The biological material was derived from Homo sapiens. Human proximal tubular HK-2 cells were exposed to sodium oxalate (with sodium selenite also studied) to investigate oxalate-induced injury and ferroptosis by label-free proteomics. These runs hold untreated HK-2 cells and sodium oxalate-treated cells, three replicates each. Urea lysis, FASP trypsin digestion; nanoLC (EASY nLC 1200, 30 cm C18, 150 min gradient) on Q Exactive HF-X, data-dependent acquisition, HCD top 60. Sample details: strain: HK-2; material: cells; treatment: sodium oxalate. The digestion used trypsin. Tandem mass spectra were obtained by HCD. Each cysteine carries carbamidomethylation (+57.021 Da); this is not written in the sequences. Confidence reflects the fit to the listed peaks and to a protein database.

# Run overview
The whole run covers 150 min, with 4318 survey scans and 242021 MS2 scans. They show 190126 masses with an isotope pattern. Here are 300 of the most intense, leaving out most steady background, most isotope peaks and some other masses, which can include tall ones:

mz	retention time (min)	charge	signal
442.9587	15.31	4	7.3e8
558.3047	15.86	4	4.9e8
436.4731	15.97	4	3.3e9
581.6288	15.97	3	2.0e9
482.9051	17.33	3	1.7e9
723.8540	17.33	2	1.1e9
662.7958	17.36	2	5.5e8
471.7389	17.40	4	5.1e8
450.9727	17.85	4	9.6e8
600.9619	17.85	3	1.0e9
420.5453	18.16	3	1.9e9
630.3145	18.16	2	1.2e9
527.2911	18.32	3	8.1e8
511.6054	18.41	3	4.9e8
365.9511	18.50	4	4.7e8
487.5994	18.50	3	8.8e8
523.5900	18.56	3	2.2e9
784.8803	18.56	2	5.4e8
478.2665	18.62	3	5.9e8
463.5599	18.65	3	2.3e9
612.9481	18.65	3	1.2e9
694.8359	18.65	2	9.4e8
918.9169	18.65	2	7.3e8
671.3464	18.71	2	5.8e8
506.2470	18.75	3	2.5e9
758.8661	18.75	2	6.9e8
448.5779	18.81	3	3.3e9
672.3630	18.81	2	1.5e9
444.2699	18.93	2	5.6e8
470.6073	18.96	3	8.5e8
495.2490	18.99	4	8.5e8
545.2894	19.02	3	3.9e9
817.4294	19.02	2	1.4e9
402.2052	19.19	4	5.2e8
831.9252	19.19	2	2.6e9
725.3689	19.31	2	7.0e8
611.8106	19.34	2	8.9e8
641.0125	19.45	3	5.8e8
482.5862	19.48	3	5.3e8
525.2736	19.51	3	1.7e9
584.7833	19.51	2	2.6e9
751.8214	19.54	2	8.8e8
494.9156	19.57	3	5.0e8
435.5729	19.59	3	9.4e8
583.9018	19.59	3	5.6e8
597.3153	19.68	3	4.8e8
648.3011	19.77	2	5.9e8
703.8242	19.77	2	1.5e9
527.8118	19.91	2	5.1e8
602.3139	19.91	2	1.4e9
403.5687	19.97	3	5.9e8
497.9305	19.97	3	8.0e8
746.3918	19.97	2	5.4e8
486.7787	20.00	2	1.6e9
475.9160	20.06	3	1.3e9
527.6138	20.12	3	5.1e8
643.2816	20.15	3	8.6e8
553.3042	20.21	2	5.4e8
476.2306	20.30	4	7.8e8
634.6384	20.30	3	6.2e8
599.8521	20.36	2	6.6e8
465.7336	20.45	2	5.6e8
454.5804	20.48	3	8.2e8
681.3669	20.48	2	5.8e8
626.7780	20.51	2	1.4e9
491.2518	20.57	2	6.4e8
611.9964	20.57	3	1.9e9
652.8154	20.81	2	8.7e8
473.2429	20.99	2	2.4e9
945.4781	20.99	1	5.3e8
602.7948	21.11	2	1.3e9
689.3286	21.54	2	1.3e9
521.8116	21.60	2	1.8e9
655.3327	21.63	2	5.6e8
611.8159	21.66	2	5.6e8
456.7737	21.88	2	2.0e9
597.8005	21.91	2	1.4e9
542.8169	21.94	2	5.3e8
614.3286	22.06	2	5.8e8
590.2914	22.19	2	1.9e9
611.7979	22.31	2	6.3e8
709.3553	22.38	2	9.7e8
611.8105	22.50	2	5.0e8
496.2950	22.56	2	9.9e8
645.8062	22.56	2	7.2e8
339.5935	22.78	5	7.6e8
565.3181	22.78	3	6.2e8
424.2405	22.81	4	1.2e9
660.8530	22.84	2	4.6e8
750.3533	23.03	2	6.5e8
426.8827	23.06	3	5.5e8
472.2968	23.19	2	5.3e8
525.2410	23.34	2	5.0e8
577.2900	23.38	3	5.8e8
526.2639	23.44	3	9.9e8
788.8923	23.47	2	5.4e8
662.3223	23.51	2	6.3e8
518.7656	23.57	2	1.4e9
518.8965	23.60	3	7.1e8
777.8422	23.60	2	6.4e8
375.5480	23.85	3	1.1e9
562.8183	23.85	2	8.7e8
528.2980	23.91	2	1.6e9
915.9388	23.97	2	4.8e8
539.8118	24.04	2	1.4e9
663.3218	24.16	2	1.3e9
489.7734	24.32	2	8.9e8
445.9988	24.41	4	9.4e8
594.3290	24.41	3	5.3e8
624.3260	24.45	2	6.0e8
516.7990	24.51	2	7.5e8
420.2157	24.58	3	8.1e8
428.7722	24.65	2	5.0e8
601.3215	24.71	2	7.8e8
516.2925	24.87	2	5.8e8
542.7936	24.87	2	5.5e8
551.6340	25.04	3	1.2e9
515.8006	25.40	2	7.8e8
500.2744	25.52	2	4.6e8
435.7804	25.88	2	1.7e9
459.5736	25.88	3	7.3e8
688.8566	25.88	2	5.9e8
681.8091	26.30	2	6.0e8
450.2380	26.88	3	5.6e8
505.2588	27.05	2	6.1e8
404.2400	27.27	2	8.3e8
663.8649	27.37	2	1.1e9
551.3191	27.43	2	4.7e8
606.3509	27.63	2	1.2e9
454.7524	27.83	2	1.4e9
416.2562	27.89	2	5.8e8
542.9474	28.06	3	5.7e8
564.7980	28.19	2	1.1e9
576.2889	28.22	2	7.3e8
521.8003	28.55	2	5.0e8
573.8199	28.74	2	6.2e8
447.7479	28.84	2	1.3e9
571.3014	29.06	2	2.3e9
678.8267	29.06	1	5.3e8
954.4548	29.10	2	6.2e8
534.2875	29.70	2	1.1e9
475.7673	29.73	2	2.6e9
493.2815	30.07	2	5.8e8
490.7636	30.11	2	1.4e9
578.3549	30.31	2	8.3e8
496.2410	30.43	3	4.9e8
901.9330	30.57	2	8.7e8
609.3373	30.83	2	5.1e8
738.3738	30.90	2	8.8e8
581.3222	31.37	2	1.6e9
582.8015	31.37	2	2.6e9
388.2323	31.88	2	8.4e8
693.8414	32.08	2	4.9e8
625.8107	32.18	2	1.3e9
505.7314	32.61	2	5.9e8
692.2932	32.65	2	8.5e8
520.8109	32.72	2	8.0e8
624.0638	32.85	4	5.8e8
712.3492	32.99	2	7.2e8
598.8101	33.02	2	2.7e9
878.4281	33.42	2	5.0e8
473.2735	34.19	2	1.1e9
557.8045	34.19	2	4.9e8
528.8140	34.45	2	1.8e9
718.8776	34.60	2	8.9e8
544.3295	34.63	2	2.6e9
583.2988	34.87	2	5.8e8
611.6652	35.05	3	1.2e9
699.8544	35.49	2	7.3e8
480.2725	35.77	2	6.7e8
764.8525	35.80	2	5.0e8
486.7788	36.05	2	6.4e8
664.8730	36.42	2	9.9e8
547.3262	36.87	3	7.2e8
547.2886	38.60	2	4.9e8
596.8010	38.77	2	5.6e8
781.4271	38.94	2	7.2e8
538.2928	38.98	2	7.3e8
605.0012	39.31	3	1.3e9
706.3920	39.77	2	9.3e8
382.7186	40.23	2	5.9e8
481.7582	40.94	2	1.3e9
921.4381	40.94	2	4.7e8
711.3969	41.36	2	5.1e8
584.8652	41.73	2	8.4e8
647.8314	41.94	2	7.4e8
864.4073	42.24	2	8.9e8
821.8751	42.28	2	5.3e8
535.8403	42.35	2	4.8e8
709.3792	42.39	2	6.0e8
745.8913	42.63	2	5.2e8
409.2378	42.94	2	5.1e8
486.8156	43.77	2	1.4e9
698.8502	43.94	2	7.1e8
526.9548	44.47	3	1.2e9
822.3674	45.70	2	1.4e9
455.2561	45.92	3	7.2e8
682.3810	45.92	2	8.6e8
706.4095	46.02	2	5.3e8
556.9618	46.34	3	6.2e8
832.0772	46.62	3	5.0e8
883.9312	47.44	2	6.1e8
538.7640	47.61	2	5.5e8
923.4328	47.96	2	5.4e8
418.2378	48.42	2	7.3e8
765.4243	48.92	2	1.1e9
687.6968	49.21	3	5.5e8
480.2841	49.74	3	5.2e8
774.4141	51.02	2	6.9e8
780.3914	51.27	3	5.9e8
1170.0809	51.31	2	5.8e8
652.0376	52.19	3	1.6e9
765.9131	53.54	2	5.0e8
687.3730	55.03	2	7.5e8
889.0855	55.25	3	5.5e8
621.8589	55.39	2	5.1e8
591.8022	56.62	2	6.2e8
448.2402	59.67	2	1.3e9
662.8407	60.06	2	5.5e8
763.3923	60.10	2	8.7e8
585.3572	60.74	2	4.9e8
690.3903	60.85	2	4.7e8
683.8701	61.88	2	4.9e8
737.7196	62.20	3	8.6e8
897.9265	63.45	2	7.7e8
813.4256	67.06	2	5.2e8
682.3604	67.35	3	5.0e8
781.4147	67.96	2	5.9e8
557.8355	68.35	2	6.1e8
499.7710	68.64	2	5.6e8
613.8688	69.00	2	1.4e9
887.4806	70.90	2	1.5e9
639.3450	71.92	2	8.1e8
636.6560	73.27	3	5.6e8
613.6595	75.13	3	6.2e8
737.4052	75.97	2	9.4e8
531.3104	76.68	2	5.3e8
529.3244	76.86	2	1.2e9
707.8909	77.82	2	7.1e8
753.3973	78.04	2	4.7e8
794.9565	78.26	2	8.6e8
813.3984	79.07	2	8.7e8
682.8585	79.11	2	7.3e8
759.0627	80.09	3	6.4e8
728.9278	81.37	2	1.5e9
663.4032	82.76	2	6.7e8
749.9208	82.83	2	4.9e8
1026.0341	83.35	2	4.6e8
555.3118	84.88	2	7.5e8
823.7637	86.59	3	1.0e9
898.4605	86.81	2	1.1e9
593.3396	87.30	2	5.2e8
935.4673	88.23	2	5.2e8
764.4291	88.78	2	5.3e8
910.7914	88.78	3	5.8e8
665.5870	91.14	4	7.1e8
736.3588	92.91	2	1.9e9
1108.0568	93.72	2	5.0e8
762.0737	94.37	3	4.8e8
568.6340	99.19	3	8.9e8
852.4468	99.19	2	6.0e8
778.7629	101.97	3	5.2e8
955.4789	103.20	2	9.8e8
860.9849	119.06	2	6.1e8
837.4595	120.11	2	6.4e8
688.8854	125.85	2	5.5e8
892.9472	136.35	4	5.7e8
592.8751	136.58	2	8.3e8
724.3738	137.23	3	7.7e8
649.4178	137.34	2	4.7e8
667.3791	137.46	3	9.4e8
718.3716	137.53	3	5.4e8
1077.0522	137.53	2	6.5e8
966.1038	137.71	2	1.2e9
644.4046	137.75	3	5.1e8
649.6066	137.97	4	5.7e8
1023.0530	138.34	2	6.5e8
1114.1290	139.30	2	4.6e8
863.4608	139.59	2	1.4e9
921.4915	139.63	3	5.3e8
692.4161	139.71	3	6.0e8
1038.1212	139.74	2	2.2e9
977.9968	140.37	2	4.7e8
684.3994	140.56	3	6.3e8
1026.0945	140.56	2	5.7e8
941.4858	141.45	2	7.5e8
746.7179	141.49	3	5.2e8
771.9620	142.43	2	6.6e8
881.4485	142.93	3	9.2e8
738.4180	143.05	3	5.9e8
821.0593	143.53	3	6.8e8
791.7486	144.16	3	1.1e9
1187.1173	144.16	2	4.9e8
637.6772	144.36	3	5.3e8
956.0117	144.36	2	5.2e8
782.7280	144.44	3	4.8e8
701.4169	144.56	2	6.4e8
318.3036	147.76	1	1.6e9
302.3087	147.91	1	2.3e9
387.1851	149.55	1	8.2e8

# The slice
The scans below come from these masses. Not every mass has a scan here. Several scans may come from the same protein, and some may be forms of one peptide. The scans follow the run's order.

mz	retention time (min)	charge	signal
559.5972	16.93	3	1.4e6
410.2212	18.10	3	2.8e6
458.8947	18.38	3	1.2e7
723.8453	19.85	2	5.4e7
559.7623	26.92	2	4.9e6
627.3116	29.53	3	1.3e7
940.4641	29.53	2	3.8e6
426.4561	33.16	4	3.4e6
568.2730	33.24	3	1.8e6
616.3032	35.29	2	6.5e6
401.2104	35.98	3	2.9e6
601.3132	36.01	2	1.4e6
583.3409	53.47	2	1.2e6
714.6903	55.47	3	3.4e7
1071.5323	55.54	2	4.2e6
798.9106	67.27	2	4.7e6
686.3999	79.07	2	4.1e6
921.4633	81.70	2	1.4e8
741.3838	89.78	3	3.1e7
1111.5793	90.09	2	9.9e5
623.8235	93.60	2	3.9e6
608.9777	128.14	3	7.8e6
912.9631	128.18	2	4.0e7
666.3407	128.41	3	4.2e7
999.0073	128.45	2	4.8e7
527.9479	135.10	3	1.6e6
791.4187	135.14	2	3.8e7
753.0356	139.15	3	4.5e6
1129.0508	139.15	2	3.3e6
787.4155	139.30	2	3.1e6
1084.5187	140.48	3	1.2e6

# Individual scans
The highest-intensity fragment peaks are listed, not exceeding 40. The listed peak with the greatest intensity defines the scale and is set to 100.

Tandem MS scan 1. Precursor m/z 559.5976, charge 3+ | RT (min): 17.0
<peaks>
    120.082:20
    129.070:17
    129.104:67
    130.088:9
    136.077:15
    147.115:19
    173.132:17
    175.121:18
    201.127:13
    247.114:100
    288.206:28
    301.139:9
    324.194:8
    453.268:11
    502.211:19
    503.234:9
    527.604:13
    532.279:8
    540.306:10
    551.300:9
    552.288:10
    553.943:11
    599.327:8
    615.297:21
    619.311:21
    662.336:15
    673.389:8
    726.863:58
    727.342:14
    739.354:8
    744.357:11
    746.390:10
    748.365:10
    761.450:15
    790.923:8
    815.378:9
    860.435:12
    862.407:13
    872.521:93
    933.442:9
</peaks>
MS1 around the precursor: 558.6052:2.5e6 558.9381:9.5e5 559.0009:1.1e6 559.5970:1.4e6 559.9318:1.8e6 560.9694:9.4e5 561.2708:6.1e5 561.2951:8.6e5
Putative peptide: HYSNIEANESEEVR (99%)
From: Calpain small subunit 1 (CAPNS1, P04632)
Peak annotations: 615.297 b5 | 619.311 y5 | 502.211 b4 | 175.121 y1 | 136.077 imm Y | 862.407 y7 | 933.442 y8 | 815.378 b7 | 532.279 y4

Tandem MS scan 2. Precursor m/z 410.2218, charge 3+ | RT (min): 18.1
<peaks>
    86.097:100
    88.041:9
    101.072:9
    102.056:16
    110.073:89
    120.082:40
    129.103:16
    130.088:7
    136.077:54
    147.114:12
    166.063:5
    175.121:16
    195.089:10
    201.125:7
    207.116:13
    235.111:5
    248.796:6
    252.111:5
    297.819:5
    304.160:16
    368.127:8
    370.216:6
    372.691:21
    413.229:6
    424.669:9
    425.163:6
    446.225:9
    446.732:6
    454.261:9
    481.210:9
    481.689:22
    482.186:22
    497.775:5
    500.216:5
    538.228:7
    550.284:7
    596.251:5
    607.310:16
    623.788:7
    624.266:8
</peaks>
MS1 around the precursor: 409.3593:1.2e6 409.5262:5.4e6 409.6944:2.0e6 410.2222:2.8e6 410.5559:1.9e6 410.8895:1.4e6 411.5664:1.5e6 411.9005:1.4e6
Putative peptide: YASPAHAVDAVK (25%) / another sequence or form (75%)
From: Eukaryotic translation initiation factor 3 subunit B (EIF3B, P55884), if the peptide is right
Peak annotations: 110.073 imm H | 136.077 imm Y | 129.103 y1-H2O | 207.116 a2 | 147.114 y1 | 454.261 y9^2 | 88.041 imm D | 130.088 y1-NH3 | 235.111 b2 | 497.775 y10^2

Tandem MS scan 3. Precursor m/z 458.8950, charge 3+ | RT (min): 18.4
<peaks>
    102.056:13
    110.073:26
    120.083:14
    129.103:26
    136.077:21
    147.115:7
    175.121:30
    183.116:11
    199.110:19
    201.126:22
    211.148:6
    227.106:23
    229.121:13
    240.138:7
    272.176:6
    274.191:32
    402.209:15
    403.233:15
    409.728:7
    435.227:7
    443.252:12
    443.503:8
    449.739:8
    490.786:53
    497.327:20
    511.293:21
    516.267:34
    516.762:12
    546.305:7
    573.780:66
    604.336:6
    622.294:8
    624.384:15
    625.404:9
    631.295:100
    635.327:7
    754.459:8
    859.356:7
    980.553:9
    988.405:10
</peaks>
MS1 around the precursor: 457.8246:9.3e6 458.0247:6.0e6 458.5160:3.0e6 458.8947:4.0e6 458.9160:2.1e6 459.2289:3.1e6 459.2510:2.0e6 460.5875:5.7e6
Putative peptide: LDDLDREDEVR (99%)
From: Nuclear pore complex protein Nup107 (NUP107, P57740)
Peak annotations: 631.295 y10^2 | 573.780 y9^2 | 516.267 y8^2 | 274.191 y2 | 175.121 y1 | 201.126 a2 | 403.233 y3 | 402.209 y6^2 | 102.056 imm E | 229.121 b2 | 622.294 y10-H2O^2

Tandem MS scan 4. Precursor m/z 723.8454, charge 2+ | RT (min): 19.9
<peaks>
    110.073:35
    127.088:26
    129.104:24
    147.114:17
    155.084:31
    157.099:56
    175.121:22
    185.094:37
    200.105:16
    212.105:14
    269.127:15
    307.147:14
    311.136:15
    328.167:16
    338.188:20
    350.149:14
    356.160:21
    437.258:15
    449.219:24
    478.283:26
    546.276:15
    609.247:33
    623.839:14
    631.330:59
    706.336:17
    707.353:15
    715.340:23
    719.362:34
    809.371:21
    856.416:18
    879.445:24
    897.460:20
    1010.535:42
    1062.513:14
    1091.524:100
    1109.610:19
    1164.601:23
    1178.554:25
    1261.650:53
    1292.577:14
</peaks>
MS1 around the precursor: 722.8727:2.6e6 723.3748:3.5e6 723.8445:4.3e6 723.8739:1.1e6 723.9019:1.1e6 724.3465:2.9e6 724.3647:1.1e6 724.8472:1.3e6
Putative peptide: GPNSPDTANDGFVR (99%)
From: Heterogeneous nuclear ribonucleoprotein H (HNRNPH1, P31943) (or a close relative)
Peak annotations: 1091.524 y10 | 155.084 b2 | 478.283 y4 | 127.088 a2 | 1178.554 y11 | 879.445 y8 | 175.121 y1 | 356.160 b4 | 328.167 a4 | 269.127 b3 | 707.353 y6

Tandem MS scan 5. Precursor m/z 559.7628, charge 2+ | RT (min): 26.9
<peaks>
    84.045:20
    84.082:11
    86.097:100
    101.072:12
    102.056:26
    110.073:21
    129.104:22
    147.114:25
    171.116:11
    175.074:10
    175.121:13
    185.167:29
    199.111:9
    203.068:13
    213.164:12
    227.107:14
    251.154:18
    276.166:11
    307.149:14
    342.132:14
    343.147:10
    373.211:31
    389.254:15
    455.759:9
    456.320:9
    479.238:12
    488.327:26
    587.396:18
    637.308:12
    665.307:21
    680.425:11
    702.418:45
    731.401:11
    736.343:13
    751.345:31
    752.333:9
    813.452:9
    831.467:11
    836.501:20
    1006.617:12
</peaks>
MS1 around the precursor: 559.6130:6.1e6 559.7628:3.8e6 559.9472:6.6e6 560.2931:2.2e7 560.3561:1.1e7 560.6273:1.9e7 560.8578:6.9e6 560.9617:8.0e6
Putative peptide: no confident match

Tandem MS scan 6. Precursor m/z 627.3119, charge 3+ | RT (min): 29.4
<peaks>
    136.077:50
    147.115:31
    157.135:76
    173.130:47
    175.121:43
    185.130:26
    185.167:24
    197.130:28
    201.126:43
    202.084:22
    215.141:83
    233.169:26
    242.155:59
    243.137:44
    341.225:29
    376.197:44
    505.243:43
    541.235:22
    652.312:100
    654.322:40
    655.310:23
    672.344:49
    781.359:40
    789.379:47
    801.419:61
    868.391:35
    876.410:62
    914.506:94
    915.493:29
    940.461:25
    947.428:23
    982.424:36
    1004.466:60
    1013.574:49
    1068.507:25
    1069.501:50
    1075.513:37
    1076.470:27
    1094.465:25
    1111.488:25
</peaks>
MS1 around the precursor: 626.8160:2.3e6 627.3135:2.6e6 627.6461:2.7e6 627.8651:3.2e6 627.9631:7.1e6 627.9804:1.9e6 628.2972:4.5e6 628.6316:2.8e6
Putative peptide: ELFLNSTAGASGGAYEHR (90%)
From: Heterogeneous nuclear ribonucleoprotein H (HNRNPH1, P31943)
Peak annotations: 215.141 a2 | 876.410 y8 | 1004.466 y10 | 136.077 imm Y | 789.379 y7 | 243.137 b2 | 175.121 y1 | 1075.513 y11 | 940.461 precursor^2 | 202.084 SGG internal

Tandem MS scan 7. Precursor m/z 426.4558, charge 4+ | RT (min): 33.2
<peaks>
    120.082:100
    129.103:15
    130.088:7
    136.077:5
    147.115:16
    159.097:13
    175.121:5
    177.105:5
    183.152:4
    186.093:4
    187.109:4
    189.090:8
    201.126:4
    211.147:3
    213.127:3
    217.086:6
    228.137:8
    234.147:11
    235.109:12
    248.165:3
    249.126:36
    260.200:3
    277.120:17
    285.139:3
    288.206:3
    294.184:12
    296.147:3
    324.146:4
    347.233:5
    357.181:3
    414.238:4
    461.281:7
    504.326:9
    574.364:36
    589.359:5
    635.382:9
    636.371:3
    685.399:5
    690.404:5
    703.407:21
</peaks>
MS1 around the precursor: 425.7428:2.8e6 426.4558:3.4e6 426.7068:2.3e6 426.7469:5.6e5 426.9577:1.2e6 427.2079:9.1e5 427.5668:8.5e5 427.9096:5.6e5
Putative peptide: GFHCESSAHWPIFK (90%)
From: Eukaryotic translation initiation factor 3 subunit B (EIF3B, P55884)
Peak annotations: 120.082 imm F | 147.115 y1 | 129.103 y1-H2O | 294.184 y2 | 504.326 y4 | 130.088 y1-NH3 | 177.105 a2 | 690.404 y5 | 414.238 y6^2 | 324.146 b3-H2O

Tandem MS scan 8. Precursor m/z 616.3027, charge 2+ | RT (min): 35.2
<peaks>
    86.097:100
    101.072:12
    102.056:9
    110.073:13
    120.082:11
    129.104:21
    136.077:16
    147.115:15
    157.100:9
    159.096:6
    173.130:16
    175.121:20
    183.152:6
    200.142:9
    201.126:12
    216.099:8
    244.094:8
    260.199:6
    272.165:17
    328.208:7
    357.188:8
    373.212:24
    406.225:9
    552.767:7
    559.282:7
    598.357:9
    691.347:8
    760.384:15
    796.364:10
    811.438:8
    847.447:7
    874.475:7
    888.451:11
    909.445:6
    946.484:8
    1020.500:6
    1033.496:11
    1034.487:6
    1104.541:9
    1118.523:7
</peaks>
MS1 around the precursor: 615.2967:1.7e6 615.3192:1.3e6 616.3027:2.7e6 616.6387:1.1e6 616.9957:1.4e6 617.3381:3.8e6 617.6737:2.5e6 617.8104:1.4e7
Putative peptide: no reliable match

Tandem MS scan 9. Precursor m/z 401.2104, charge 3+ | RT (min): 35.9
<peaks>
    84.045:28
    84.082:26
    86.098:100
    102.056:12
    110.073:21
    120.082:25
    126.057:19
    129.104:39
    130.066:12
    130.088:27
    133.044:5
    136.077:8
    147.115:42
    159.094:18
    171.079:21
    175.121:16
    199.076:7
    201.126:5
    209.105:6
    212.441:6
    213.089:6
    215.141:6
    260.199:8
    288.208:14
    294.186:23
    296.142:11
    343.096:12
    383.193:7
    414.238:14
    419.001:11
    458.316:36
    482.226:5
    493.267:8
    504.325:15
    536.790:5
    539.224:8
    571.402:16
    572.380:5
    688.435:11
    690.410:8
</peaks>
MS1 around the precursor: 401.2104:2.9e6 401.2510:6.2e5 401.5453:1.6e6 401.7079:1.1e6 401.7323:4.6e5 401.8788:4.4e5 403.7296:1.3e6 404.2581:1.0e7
Against scan 7, this peptide measures about 501.18 Da lighter. Shared peaks include that scan's y1, y2, y4, y5 and y6^2.
Putative peptide: ESSAHWPIFK (99%)
From: Eukaryotic translation initiation factor 3 subunit B (EIF3B, P55884)
Peak annotations: 86.098 imm L/I | 147.115 y1 | 129.104 y1-H2O | 84.045 imm E-H2O | 130.088 y1-NH3 | 84.082 imm K-NH3 | 120.082 imm F | 294.186 y2 | 110.073 imm H | 159.094 imm W | 504.325 y4 | 414.238 y6^2 | 102.056 a1 | 296.142 SAH internal | 690.410 y5 | 199.076 b2-H2O | 209.105 AH internal | 536.790 y9^2 | 482.226 SAHW internal

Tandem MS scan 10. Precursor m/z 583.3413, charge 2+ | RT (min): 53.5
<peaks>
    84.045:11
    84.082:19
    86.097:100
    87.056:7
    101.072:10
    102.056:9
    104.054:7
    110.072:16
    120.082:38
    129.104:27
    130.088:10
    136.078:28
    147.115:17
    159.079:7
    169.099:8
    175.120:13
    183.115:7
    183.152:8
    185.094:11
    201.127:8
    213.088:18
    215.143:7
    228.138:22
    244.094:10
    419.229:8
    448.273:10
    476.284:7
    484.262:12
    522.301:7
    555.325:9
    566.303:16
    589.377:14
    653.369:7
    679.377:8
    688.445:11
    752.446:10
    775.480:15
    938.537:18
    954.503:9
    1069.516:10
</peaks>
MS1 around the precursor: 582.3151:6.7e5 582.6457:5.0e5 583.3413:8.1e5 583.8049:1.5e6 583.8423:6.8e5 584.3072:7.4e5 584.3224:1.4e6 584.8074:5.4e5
Putative peptide: INYSVILSTR (99%)
From: Mammalian ependymin-related protein 1 (EPDR1, Q9UM22)
Peak annotations: 86.097 imm L/I | 136.078 imm Y | 228.138 b2 | 938.537 y8 | 775.480 y7 | 589.377 y5 | 175.120 y1 | 688.445 y6 | 87.056 imm N | 476.284 y4

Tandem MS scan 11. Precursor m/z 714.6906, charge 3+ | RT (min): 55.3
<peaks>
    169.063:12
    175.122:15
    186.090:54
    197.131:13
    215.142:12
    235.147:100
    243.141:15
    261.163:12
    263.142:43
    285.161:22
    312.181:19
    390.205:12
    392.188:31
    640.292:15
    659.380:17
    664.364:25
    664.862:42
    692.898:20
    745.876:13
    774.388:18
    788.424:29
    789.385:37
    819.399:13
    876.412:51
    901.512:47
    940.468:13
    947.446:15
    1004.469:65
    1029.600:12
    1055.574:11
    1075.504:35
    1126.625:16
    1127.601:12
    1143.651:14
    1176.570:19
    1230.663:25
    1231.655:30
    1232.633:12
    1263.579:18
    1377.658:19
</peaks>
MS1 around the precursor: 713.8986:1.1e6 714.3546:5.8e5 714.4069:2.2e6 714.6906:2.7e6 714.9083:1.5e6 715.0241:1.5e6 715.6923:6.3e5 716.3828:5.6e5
Compared with scan 6, the neutral mass is about 262.14 Da heavier. Recurring here: that scan's y1, y7, y8, y10 and y11.
Putative peptide: YVELFLNSTAGASGGAYEHR (99%)
From: Heterogeneous nuclear ribonucleoprotein H (HNRNPH1, P31943)
Peak annotations: 235.147 a2 | 1004.469 y10 | 186.090 GGA internal | 876.412 y8 | 263.142 b2 | 789.385 y7 | 1075.504 y11 | 392.188 b3 | 312.181 y2 | 1176.570 y12 | 1263.579 y13 | 175.122 y1 | 947.446 y9 | 745.876 y15^2 | 940.468 y18^2 | 819.399 y16^2 | 261.163 LF internal | 390.205 ELF internal

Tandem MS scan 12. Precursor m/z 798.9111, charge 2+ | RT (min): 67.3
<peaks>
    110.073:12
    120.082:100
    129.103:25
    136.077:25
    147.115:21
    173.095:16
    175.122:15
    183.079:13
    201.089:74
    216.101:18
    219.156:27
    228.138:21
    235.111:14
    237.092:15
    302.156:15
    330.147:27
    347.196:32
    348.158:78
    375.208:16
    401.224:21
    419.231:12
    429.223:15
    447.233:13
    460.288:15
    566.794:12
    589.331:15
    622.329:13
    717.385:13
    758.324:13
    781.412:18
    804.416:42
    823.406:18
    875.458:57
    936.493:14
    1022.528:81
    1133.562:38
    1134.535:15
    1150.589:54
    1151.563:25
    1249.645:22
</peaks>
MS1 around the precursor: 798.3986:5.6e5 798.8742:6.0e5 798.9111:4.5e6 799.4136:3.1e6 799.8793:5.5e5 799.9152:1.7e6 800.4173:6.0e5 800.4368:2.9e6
Putative peptide: EAFVQFASQEIAEK (50%) / EAFVQFASQELAEK (50%)
These differ only by I and L, which have the same mass.
From: Heterogeneous nuclear ribonucleoprotein H (HNRNPH1, P31943) (or a close relative)
Peak annotations for the leading candidate: 120.082 imm F | 1022.528 y9 | 348.158 b3 | 201.089 b2 | 875.458 y8 | 1150.589 y10 | 804.416 y7 | 1133.562 y10-NH3 | 347.196 y3 | 330.147 b3-H2O | 129.103 y1-H2O | 1249.645 y11 | 228.138 VQ internal | 147.115 y1 | 216.101 SQ internal | 173.095 a2 | 375.208 FVQ internal | 589.331 y5 | 429.223 y8-H2O^2 | 460.288 y4 | 183.079 b2-H2O | 717.385 y6 | 447.233 b4 | 419.231 a4 | 566.794 y10-H2O^2

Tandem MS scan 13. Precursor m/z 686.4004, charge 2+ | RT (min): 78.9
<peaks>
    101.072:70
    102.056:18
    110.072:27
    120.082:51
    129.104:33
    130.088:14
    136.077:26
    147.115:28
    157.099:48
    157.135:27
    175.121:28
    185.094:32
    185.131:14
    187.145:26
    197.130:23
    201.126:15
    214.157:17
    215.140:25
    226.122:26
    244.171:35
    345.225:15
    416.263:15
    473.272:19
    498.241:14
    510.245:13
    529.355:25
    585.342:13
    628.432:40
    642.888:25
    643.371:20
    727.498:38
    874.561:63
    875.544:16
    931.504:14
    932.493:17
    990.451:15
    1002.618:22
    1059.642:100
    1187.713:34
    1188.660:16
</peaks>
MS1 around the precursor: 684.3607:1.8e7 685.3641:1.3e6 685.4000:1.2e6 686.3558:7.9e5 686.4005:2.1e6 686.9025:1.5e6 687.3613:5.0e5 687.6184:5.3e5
Putative peptide: SPQGQFVVLAGLR (99%)
From: Eukaryotic translation initiation factor 3 subunit B (EIF3B, P55884)
Peak annotations: 1059.642 y10 | 101.072 imm Q | 874.561 y8 | 120.082 imm F | 157.099 a2 | 727.498 y7 | 1187.713 y11 | 185.094 b2 | 175.121 y1 | 642.888 y12^2 | 529.355 y5 | 1002.618 y9 | 345.225 y3 | 416.263 y4 | 498.241 b5

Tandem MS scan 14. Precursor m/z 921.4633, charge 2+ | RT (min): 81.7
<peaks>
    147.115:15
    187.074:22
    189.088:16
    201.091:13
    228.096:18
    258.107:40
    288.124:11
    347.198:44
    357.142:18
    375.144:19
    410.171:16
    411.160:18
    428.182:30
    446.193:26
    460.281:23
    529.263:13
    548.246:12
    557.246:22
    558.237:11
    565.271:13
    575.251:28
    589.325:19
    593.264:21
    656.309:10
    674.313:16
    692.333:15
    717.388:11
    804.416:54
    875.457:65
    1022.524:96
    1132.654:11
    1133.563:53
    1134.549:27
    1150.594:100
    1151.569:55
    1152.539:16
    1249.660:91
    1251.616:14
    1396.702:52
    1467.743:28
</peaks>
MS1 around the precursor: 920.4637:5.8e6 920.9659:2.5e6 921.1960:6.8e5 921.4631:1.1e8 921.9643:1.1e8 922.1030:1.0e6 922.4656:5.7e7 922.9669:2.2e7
Putative peptide: STGEAFVQFASQEIAEK (99%)
From: Heterogeneous nuclear ribonucleoprotein H (HNRNPH1, P31943) (or a close relative)
Peak annotations: 1150.594 y10 | 1022.524 y9 | 1249.660 y11 | 875.457 y8 | 804.416 y7 | 1133.563 y10-NH3 | 1396.702 y12 | 347.198 y3 | 428.182 b5-H2O | 575.251 b6-H2O | 1467.743 y13 | 446.193 b5 | 460.281 y4 | 187.074 GE internal | 593.264 b6 | 589.325 y5 | 228.096 b3-H2O | 357.142 b4-H2O | 674.313 b7-H2O | 189.088 b2 | 692.333 b7 | 147.115 y1 | 201.091 EA internal | 565.271 a6 | 288.124 TGE internal | 717.388 y6

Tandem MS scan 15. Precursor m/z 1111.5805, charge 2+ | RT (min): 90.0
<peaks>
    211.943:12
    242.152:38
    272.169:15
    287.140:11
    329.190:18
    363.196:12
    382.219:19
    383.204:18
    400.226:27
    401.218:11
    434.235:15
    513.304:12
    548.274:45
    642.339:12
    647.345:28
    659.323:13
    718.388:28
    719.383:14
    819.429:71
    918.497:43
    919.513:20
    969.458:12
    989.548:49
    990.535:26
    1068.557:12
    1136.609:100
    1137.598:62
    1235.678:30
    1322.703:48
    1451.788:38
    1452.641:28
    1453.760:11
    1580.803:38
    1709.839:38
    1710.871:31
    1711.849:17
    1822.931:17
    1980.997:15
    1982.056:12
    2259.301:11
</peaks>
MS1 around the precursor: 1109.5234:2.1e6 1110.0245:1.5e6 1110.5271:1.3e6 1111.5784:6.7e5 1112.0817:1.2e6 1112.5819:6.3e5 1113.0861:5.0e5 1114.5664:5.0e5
Putative peptide: IQSALEEESVFAVTAVNASEK (99%)
From: Nuclear pore complex protein Nup107 (NUP107, P57740)
Peak annotations: 1136.609 y11 | 819.429 y8 | 989.548 y10 | 1322.703 y13 | 548.274 y5 | 918.497 y9 | 242.152 b2 | 1709.839 y16 | 1580.803 y15 | 1235.678 y12 | 647.345 y6 | 718.388 y7 | 400.226 b4 | 382.219 b4-H2O | 329.190 b3 | 1822.931 y17 | 434.235 y4 | 1980.997 y19 | 513.304 b5 | 363.196 y3 | 969.458 b9-H2O | 287.140 QSA internal

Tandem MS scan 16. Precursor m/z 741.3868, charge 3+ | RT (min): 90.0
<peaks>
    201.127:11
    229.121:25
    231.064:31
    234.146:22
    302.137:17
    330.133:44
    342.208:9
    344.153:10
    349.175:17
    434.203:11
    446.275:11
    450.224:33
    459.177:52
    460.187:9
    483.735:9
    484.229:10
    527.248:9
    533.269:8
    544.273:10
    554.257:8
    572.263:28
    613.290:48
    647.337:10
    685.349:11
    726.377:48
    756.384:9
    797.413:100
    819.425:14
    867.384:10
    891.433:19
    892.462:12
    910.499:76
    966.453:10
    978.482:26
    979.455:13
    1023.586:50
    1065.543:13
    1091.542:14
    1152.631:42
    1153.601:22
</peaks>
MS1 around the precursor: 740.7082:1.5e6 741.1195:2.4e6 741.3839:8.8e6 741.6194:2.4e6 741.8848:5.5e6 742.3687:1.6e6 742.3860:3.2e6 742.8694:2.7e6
Putative peptide: IQSALEEESVFAVTAVNASEK (60%) / NRPETIRTKPEEKM(ox)FDSK (10%) / another sequence or form (30%)
The fragments do not clearly separate these candidates.
From: Nuclear pore complex protein Nup107 (NUP107, P57740), if the peptide is right
Peak annotations for the leading candidate: 726.377 y14^2 | 819.425 y8 | 647.337 y6

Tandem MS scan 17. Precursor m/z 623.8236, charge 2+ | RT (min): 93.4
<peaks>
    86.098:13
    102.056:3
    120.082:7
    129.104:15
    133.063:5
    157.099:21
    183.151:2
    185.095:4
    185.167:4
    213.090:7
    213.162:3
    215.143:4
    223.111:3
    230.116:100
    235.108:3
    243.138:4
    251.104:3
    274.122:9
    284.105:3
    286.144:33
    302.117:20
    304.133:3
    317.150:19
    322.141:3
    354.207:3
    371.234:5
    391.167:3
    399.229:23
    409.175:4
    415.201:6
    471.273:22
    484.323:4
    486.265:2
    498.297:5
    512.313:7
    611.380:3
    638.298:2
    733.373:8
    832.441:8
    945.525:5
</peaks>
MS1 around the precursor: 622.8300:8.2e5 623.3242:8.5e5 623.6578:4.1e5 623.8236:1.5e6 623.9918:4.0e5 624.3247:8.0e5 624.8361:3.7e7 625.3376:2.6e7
Putative peptide: DWLVFDPAQR (80%) / another sequence or form (20%)
From: Nuclear pore complex protein Nup107 (NUP107, P57740), if the peptide is right
Peak annotations: 471.273 y4 | 302.117 b2 | 86.098 imm L/I | 274.122 a2 | 832.441 y7 | 733.373 y6 | 120.082 imm F | 415.201 b3 | 945.525 y8 | 284.105 b2-H2O

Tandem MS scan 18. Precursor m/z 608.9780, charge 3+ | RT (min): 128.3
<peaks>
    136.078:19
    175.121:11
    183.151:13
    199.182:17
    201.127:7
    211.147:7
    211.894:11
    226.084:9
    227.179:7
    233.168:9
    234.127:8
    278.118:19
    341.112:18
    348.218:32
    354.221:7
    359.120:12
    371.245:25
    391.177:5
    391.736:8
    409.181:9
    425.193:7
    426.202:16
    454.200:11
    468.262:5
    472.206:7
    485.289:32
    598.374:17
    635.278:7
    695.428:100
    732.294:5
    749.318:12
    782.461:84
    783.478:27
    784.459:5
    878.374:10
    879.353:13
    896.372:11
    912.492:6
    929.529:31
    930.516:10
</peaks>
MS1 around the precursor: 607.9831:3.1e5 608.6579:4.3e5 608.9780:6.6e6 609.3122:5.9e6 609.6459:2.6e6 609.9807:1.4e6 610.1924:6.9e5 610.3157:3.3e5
Putative peptide: ENDIYNFFSPLNPVR (99%)
From: Heterogeneous nuclear ribonucleoprotein H (HNRNPH1, P31943) (or a close relative)
Peak annotations: 695.428 y6 | 782.461 y7 | 485.289 y4 | 348.218 y6^2 | 929.529 y8 | 371.245 y3 | 136.078 imm Y | 278.118 YN internal | 341.112 b3-H2O | 598.374 y5 | 879.353 b7-NH3 | 183.151 PL-CO internal | 749.318 b6 | 359.120 b3 | 454.200 b4-H2O | 175.121 y1 | 878.374 b7-H2O | 226.084 b2-H2O | 391.736 y7^2 | 472.206 b4 | 211.147 PL internal | 635.278 b5 | 354.221 y3-NH3 | 468.262 y4-NH3 | 732.294 b6-NH3

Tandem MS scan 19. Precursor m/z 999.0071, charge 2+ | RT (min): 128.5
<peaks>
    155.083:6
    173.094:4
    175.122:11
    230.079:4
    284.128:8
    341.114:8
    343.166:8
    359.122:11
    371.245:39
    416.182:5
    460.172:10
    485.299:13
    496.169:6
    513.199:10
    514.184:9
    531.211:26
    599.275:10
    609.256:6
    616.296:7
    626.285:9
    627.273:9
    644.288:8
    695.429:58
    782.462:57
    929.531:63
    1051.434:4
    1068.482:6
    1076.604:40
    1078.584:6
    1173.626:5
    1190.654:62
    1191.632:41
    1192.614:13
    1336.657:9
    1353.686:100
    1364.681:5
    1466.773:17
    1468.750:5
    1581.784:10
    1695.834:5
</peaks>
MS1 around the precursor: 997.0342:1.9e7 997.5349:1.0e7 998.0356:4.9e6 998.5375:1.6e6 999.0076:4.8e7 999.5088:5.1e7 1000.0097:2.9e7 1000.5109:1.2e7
Compared with scan 18, this peptide measures about 172.09 Da heavier. Shared peaks include that scan's y1, y3, y6, y7 and y8. Shifted by that mass: that scan's b3 to 531.211 (b5 here), b4 to 644.288 (b6 here).
Putative peptide: ATENDIYNFFSPLNPVR (99%)
From: Heterogeneous nuclear ribonucleoprotein H (HNRNPH1, P31943) (or a close relative)
Peak annotations: 1353.686 y11 | 929.531 y8 | 1190.654 y10 | 695.429 y6 | 782.462 y7 | 1076.604 y9 | 371.245 y3 | 531.211 b5 | 1466.773 y12 | 175.122 y1 | 359.122 END internal | 460.172 TEND internal | 513.199 b5-H2O | 514.184 b5-NH3 | 1336.657 y11-NH3 | 626.285 b6-H2O | 627.273 b6-NH3 | 343.166 NDI internal | 284.128 b3-H2O | 341.114 END-H2O internal | 644.288 b6 | 616.296 a6 | 155.083 b2-H2O | 1068.482 b9 | 1173.626 y10-NH3 | 1695.834 y14 | 416.182 b4 | 230.079 ND internal | 1051.434 b9-NH3 | 173.094 b2

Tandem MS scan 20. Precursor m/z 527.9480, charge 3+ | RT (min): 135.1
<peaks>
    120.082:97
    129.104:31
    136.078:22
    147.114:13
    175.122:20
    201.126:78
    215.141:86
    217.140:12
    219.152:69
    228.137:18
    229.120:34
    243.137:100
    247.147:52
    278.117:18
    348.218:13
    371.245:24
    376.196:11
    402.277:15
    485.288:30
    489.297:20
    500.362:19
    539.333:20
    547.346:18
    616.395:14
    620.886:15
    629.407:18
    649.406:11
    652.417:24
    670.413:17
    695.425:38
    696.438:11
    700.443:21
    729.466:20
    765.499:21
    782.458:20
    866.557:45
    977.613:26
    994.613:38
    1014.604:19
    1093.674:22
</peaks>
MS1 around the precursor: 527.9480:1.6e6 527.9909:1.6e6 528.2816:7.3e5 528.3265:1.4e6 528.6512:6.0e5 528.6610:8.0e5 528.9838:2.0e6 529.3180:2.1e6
Compared with scan 18, this peptide measures about 243.09 Da lighter. Shared peaks include that scan's y1, y3, y4, y6, y6^2 and y7. Moved by the same mass: that scan's b4 to 229.120 (b2 here).
Putative peptide: DIYNFFSPLNPVR (99%)
From: Heterogeneous nuclear ribonucleoprotein H (HNRNPH1, P31943) (or a close relative)
Peak annotations: 120.082 imm F | 201.126 a2 | 695.425 y6 | 229.120 b2 | 485.288 y4 | 371.245 y3 | 136.078 imm Y | 782.458 y7 | 175.122 y1 | 348.218 y6^2

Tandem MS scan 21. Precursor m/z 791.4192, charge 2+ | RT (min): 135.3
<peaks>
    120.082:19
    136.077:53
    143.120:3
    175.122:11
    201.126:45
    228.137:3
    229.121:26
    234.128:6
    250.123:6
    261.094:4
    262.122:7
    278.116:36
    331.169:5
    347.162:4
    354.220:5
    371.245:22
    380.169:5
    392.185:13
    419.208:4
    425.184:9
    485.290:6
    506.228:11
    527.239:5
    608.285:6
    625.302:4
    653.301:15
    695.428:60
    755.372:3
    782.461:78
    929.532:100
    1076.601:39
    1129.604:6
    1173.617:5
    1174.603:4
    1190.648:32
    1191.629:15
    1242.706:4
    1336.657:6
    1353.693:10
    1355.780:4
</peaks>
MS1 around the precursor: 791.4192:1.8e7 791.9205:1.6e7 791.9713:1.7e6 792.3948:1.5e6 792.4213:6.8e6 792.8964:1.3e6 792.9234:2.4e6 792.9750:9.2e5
The same neutral mass as scan 20, at another charge and at about the same time. Recurring here: that scan's b2, y1, y3, y4, y6 and y7.
Putative peptide: DIYNFFSPLNPVR (99%)
From: Heterogeneous nuclear ribonucleoprotein H (HNRNPH1, P31943) (or a close relative)
Peak annotations: 929.532 y8 | 782.461 y7 | 695.428 y6 | 136.077 imm Y | 201.126 a2 | 1076.601 y9 | 278.116 YN internal | 1190.648 y10 | 229.121 b2 | 371.245 y3 | 120.082 imm F | 653.301 b5 | 392.185 b3 | 506.228 b4 | 175.122 y1 | 425.184 YNF internal | 262.122 NF internal | 234.128 NF-CO internal | 485.290 y4 | 250.123 YN-CO internal | 354.220 y3-NH3 | 1173.617 y10-NH3 | 625.302 a5 | 228.137 LN internal

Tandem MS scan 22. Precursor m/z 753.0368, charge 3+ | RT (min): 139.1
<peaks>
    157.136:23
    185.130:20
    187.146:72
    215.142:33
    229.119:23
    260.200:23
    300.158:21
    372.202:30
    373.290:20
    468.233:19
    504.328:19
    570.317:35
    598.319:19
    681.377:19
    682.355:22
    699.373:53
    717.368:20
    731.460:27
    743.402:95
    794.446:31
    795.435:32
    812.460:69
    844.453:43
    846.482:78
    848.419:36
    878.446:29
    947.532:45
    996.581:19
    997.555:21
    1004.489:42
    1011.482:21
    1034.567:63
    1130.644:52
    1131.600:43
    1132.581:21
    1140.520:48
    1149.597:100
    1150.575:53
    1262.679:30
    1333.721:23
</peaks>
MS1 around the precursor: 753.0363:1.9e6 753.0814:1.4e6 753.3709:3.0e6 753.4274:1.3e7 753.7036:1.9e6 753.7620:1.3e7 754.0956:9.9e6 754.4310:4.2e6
Putative peptide: FPLMLDMYELCTPELQEK (90%)
From: Ubiquitin carboxyl-terminal hydrolase 14 (USP14, P54578)
Peak annotations: 743.402 y6 | 699.373 b6-H2O | 1140.520 b9 | 844.453 y7 | 1004.489 y8 | 848.419 b7 | 372.202 y6^2 | 1011.482 b8 | 717.368 b6

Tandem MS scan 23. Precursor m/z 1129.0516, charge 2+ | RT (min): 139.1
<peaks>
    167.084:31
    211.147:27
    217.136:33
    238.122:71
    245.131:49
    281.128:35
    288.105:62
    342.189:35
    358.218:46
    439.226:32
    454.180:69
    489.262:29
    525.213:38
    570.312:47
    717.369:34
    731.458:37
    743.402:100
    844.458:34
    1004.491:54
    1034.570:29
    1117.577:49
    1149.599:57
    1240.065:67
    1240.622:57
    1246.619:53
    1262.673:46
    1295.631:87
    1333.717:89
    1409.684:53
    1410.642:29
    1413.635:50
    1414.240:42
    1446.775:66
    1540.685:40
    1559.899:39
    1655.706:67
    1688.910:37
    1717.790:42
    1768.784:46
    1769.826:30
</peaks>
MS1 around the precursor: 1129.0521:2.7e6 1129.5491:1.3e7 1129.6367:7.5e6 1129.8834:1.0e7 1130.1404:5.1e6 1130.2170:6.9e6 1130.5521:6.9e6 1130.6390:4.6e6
The same neutral mass as scan 22, in a different charge state and at about the same time. The peaks in common include that scan's b6, y6, y7 and y8.
Putative peptide: FPLMLDMYELCTPELQEK (99%)
From: Ubiquitin carboxyl-terminal hydrolase 14 (USP14, P54578)
Peak annotations: 743.402 y6 | 1655.706 y13 | 1004.491 y8 | 1246.619 y10 | 1409.684 y11 | 1413.635 b11 | 245.131 b2 | 1117.577 y9 | 358.218 b3 | 1768.784 y14 | 1540.685 y12 | 342.189 PLM internal | 844.458 y7 | 717.369 b6 | 217.136 a2 | 489.262 b4

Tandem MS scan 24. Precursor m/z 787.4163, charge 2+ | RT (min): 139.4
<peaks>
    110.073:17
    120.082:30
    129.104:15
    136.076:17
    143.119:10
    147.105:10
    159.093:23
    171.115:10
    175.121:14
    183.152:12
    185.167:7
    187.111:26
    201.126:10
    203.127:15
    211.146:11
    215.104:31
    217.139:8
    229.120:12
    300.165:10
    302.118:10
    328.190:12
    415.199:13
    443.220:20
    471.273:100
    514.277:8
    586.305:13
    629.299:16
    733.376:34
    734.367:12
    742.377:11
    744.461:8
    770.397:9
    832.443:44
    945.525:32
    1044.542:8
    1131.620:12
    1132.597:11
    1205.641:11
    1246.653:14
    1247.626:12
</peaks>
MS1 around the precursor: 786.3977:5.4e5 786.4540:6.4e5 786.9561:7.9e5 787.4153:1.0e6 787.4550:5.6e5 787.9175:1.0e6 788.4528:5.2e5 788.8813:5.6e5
Putative peptide: DVIDWLVFDPAQR (99%)
From: Nuclear pore complex protein Nup107 (NUP107, P57740)
Peak annotations: 471.273 y4 | 832.443 y7 | 733.376 y6 | 945.525 y8 | 215.104 b2 | 120.082 imm F | 187.111 a2 | 159.093 imm W | 443.220 b4 | 629.299 b5 | 1246.653 y10 | 175.121 y1 | 586.305 y5 | 229.120 ID internal | 1131.620 y9 | 328.190 b3 | 742.377 b6 | 302.118 DW internal | 201.126 ID-CO internal

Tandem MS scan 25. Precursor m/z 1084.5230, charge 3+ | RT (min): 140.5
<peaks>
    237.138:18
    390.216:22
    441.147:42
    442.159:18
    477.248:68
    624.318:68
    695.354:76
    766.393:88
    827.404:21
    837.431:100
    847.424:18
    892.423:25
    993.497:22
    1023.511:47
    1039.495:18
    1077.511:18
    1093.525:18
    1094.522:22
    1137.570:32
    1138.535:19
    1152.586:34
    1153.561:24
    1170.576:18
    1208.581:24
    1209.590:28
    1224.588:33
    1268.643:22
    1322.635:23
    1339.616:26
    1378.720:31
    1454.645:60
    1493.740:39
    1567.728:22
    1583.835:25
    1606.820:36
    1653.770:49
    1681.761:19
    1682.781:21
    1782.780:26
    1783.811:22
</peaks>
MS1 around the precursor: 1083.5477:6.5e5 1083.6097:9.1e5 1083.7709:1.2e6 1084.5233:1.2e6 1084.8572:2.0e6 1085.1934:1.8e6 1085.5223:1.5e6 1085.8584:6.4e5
Putative peptide: LTQSSGFFGNLSMVTNLDDSNWAAAFSSQR (99%)
From: Nuclear pore complex protein Nup107 (NUP107, P57740)
Peak annotations: 837.431 y8 | 766.393 y7 | 695.354 y6 | 477.248 y4 | 624.318 y5 | 1454.645 y13 | 1023.511 y9 | 1152.586 b11 | 1224.588 y11 | 1339.616 y12 | 1567.728 y14 | 390.216 y3 | 1681.761 y15 | 1039.495 b10

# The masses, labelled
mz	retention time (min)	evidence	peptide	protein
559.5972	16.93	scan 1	HYSNIEANESEEVR	CAPNS1
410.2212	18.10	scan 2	YASPAHAVDAVK (only a guess)	EIF3B, if the peptide is right
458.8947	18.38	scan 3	LDDLDREDEVR	NUP107
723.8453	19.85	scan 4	GPNSPDTANDGFVR	HNRNPH1 (or a close relative)
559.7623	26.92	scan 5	unknown	-
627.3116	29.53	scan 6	ELFLNSTAGASGGAYEHR	HNRNPH1
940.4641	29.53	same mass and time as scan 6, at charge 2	ELFLNSTAGASGGAYEHR	HNRNPH1
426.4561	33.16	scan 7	GFHCESSAHWPIFK	EIF3B
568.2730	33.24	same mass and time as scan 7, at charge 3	GFHCESSAHWPIFK	EIF3B
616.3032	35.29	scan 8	unknown	-
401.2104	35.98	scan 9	ESSAHWPIFK	EIF3B
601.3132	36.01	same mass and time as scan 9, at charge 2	ESSAHWPIFK	EIF3B
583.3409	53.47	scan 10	INYSVILSTR	EPDR1
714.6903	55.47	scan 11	YVELFLNSTAGASGGAYEHR	HNRNPH1
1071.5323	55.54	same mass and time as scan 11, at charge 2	YVELFLNSTAGASGGAYEHR	HNRNPH1
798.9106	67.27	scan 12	EAFVQFASQEIAEK (I or L uncertain)	HNRNPH1 (or a close relative)
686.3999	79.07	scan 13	SPQGQFVVLAGLR	EIF3B
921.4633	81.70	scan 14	STGEAFVQFASQEIAEK	HNRNPH1 (or a close relative)
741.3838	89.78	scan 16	IQSALEEESVFAVTAVNASEK (uncertain)	NUP107, if the peptide is right
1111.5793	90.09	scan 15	IQSALEEESVFAVTAVNASEK	NUP107
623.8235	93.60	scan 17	DWLVFDPAQR (uncertain)	NUP107, if the peptide is right
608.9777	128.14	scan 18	ENDIYNFFSPLNPVR	HNRNPH1 (or a close relative)
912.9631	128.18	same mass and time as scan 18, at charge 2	ENDIYNFFSPLNPVR	HNRNPH1 (or a close relative)
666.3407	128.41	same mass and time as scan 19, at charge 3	ATENDIYNFFSPLNPVR	HNRNPH1 (or a close relative)
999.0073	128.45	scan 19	ATENDIYNFFSPLNPVR	HNRNPH1 (or a close relative)
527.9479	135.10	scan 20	DIYNFFSPLNPVR	HNRNPH1 (or a close relative)
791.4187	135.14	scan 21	DIYNFFSPLNPVR	HNRNPH1 (or a close relative)
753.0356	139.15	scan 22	FPLMLDMYELCTPELQEK	USP14
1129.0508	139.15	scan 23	FPLMLDMYELCTPELQEK	USP14
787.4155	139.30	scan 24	DVIDWLVFDPAQR	NUP107
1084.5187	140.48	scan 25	LTQSSGFFGNLSMVTNLDDSNWAAAFSSQR	NUP107

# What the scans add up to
- Scans 3, 15, 24 and 25: 4 peptides of Nuclear pore complex protein Nup107 (NUP107, P57740). These scans cover residues 89-118, 230-250, 335-345 and 673-685 of its 925 residues. Scans 16 and 17 may belong here too.
- Scans 4, 6, 11, 12, 14, 18, 19, 20 and 21: 8 peptides of Heterogeneous nuclear ribonucleoprotein H (HNRNPH1, P31943). These scans cover residues 101-114, 151-167, 300-316 and 356-375 of its 449 residues. 6 of the peptides could also come from a close relative.
- Scans 7, 9 and 13: 3 peptides of Eukaryotic translation initiation factor 3 subunit B (EIF3B, P55884). These scans cover residues 417-430 and 617-629 of its 814 residues. Scan 2 may belong here too.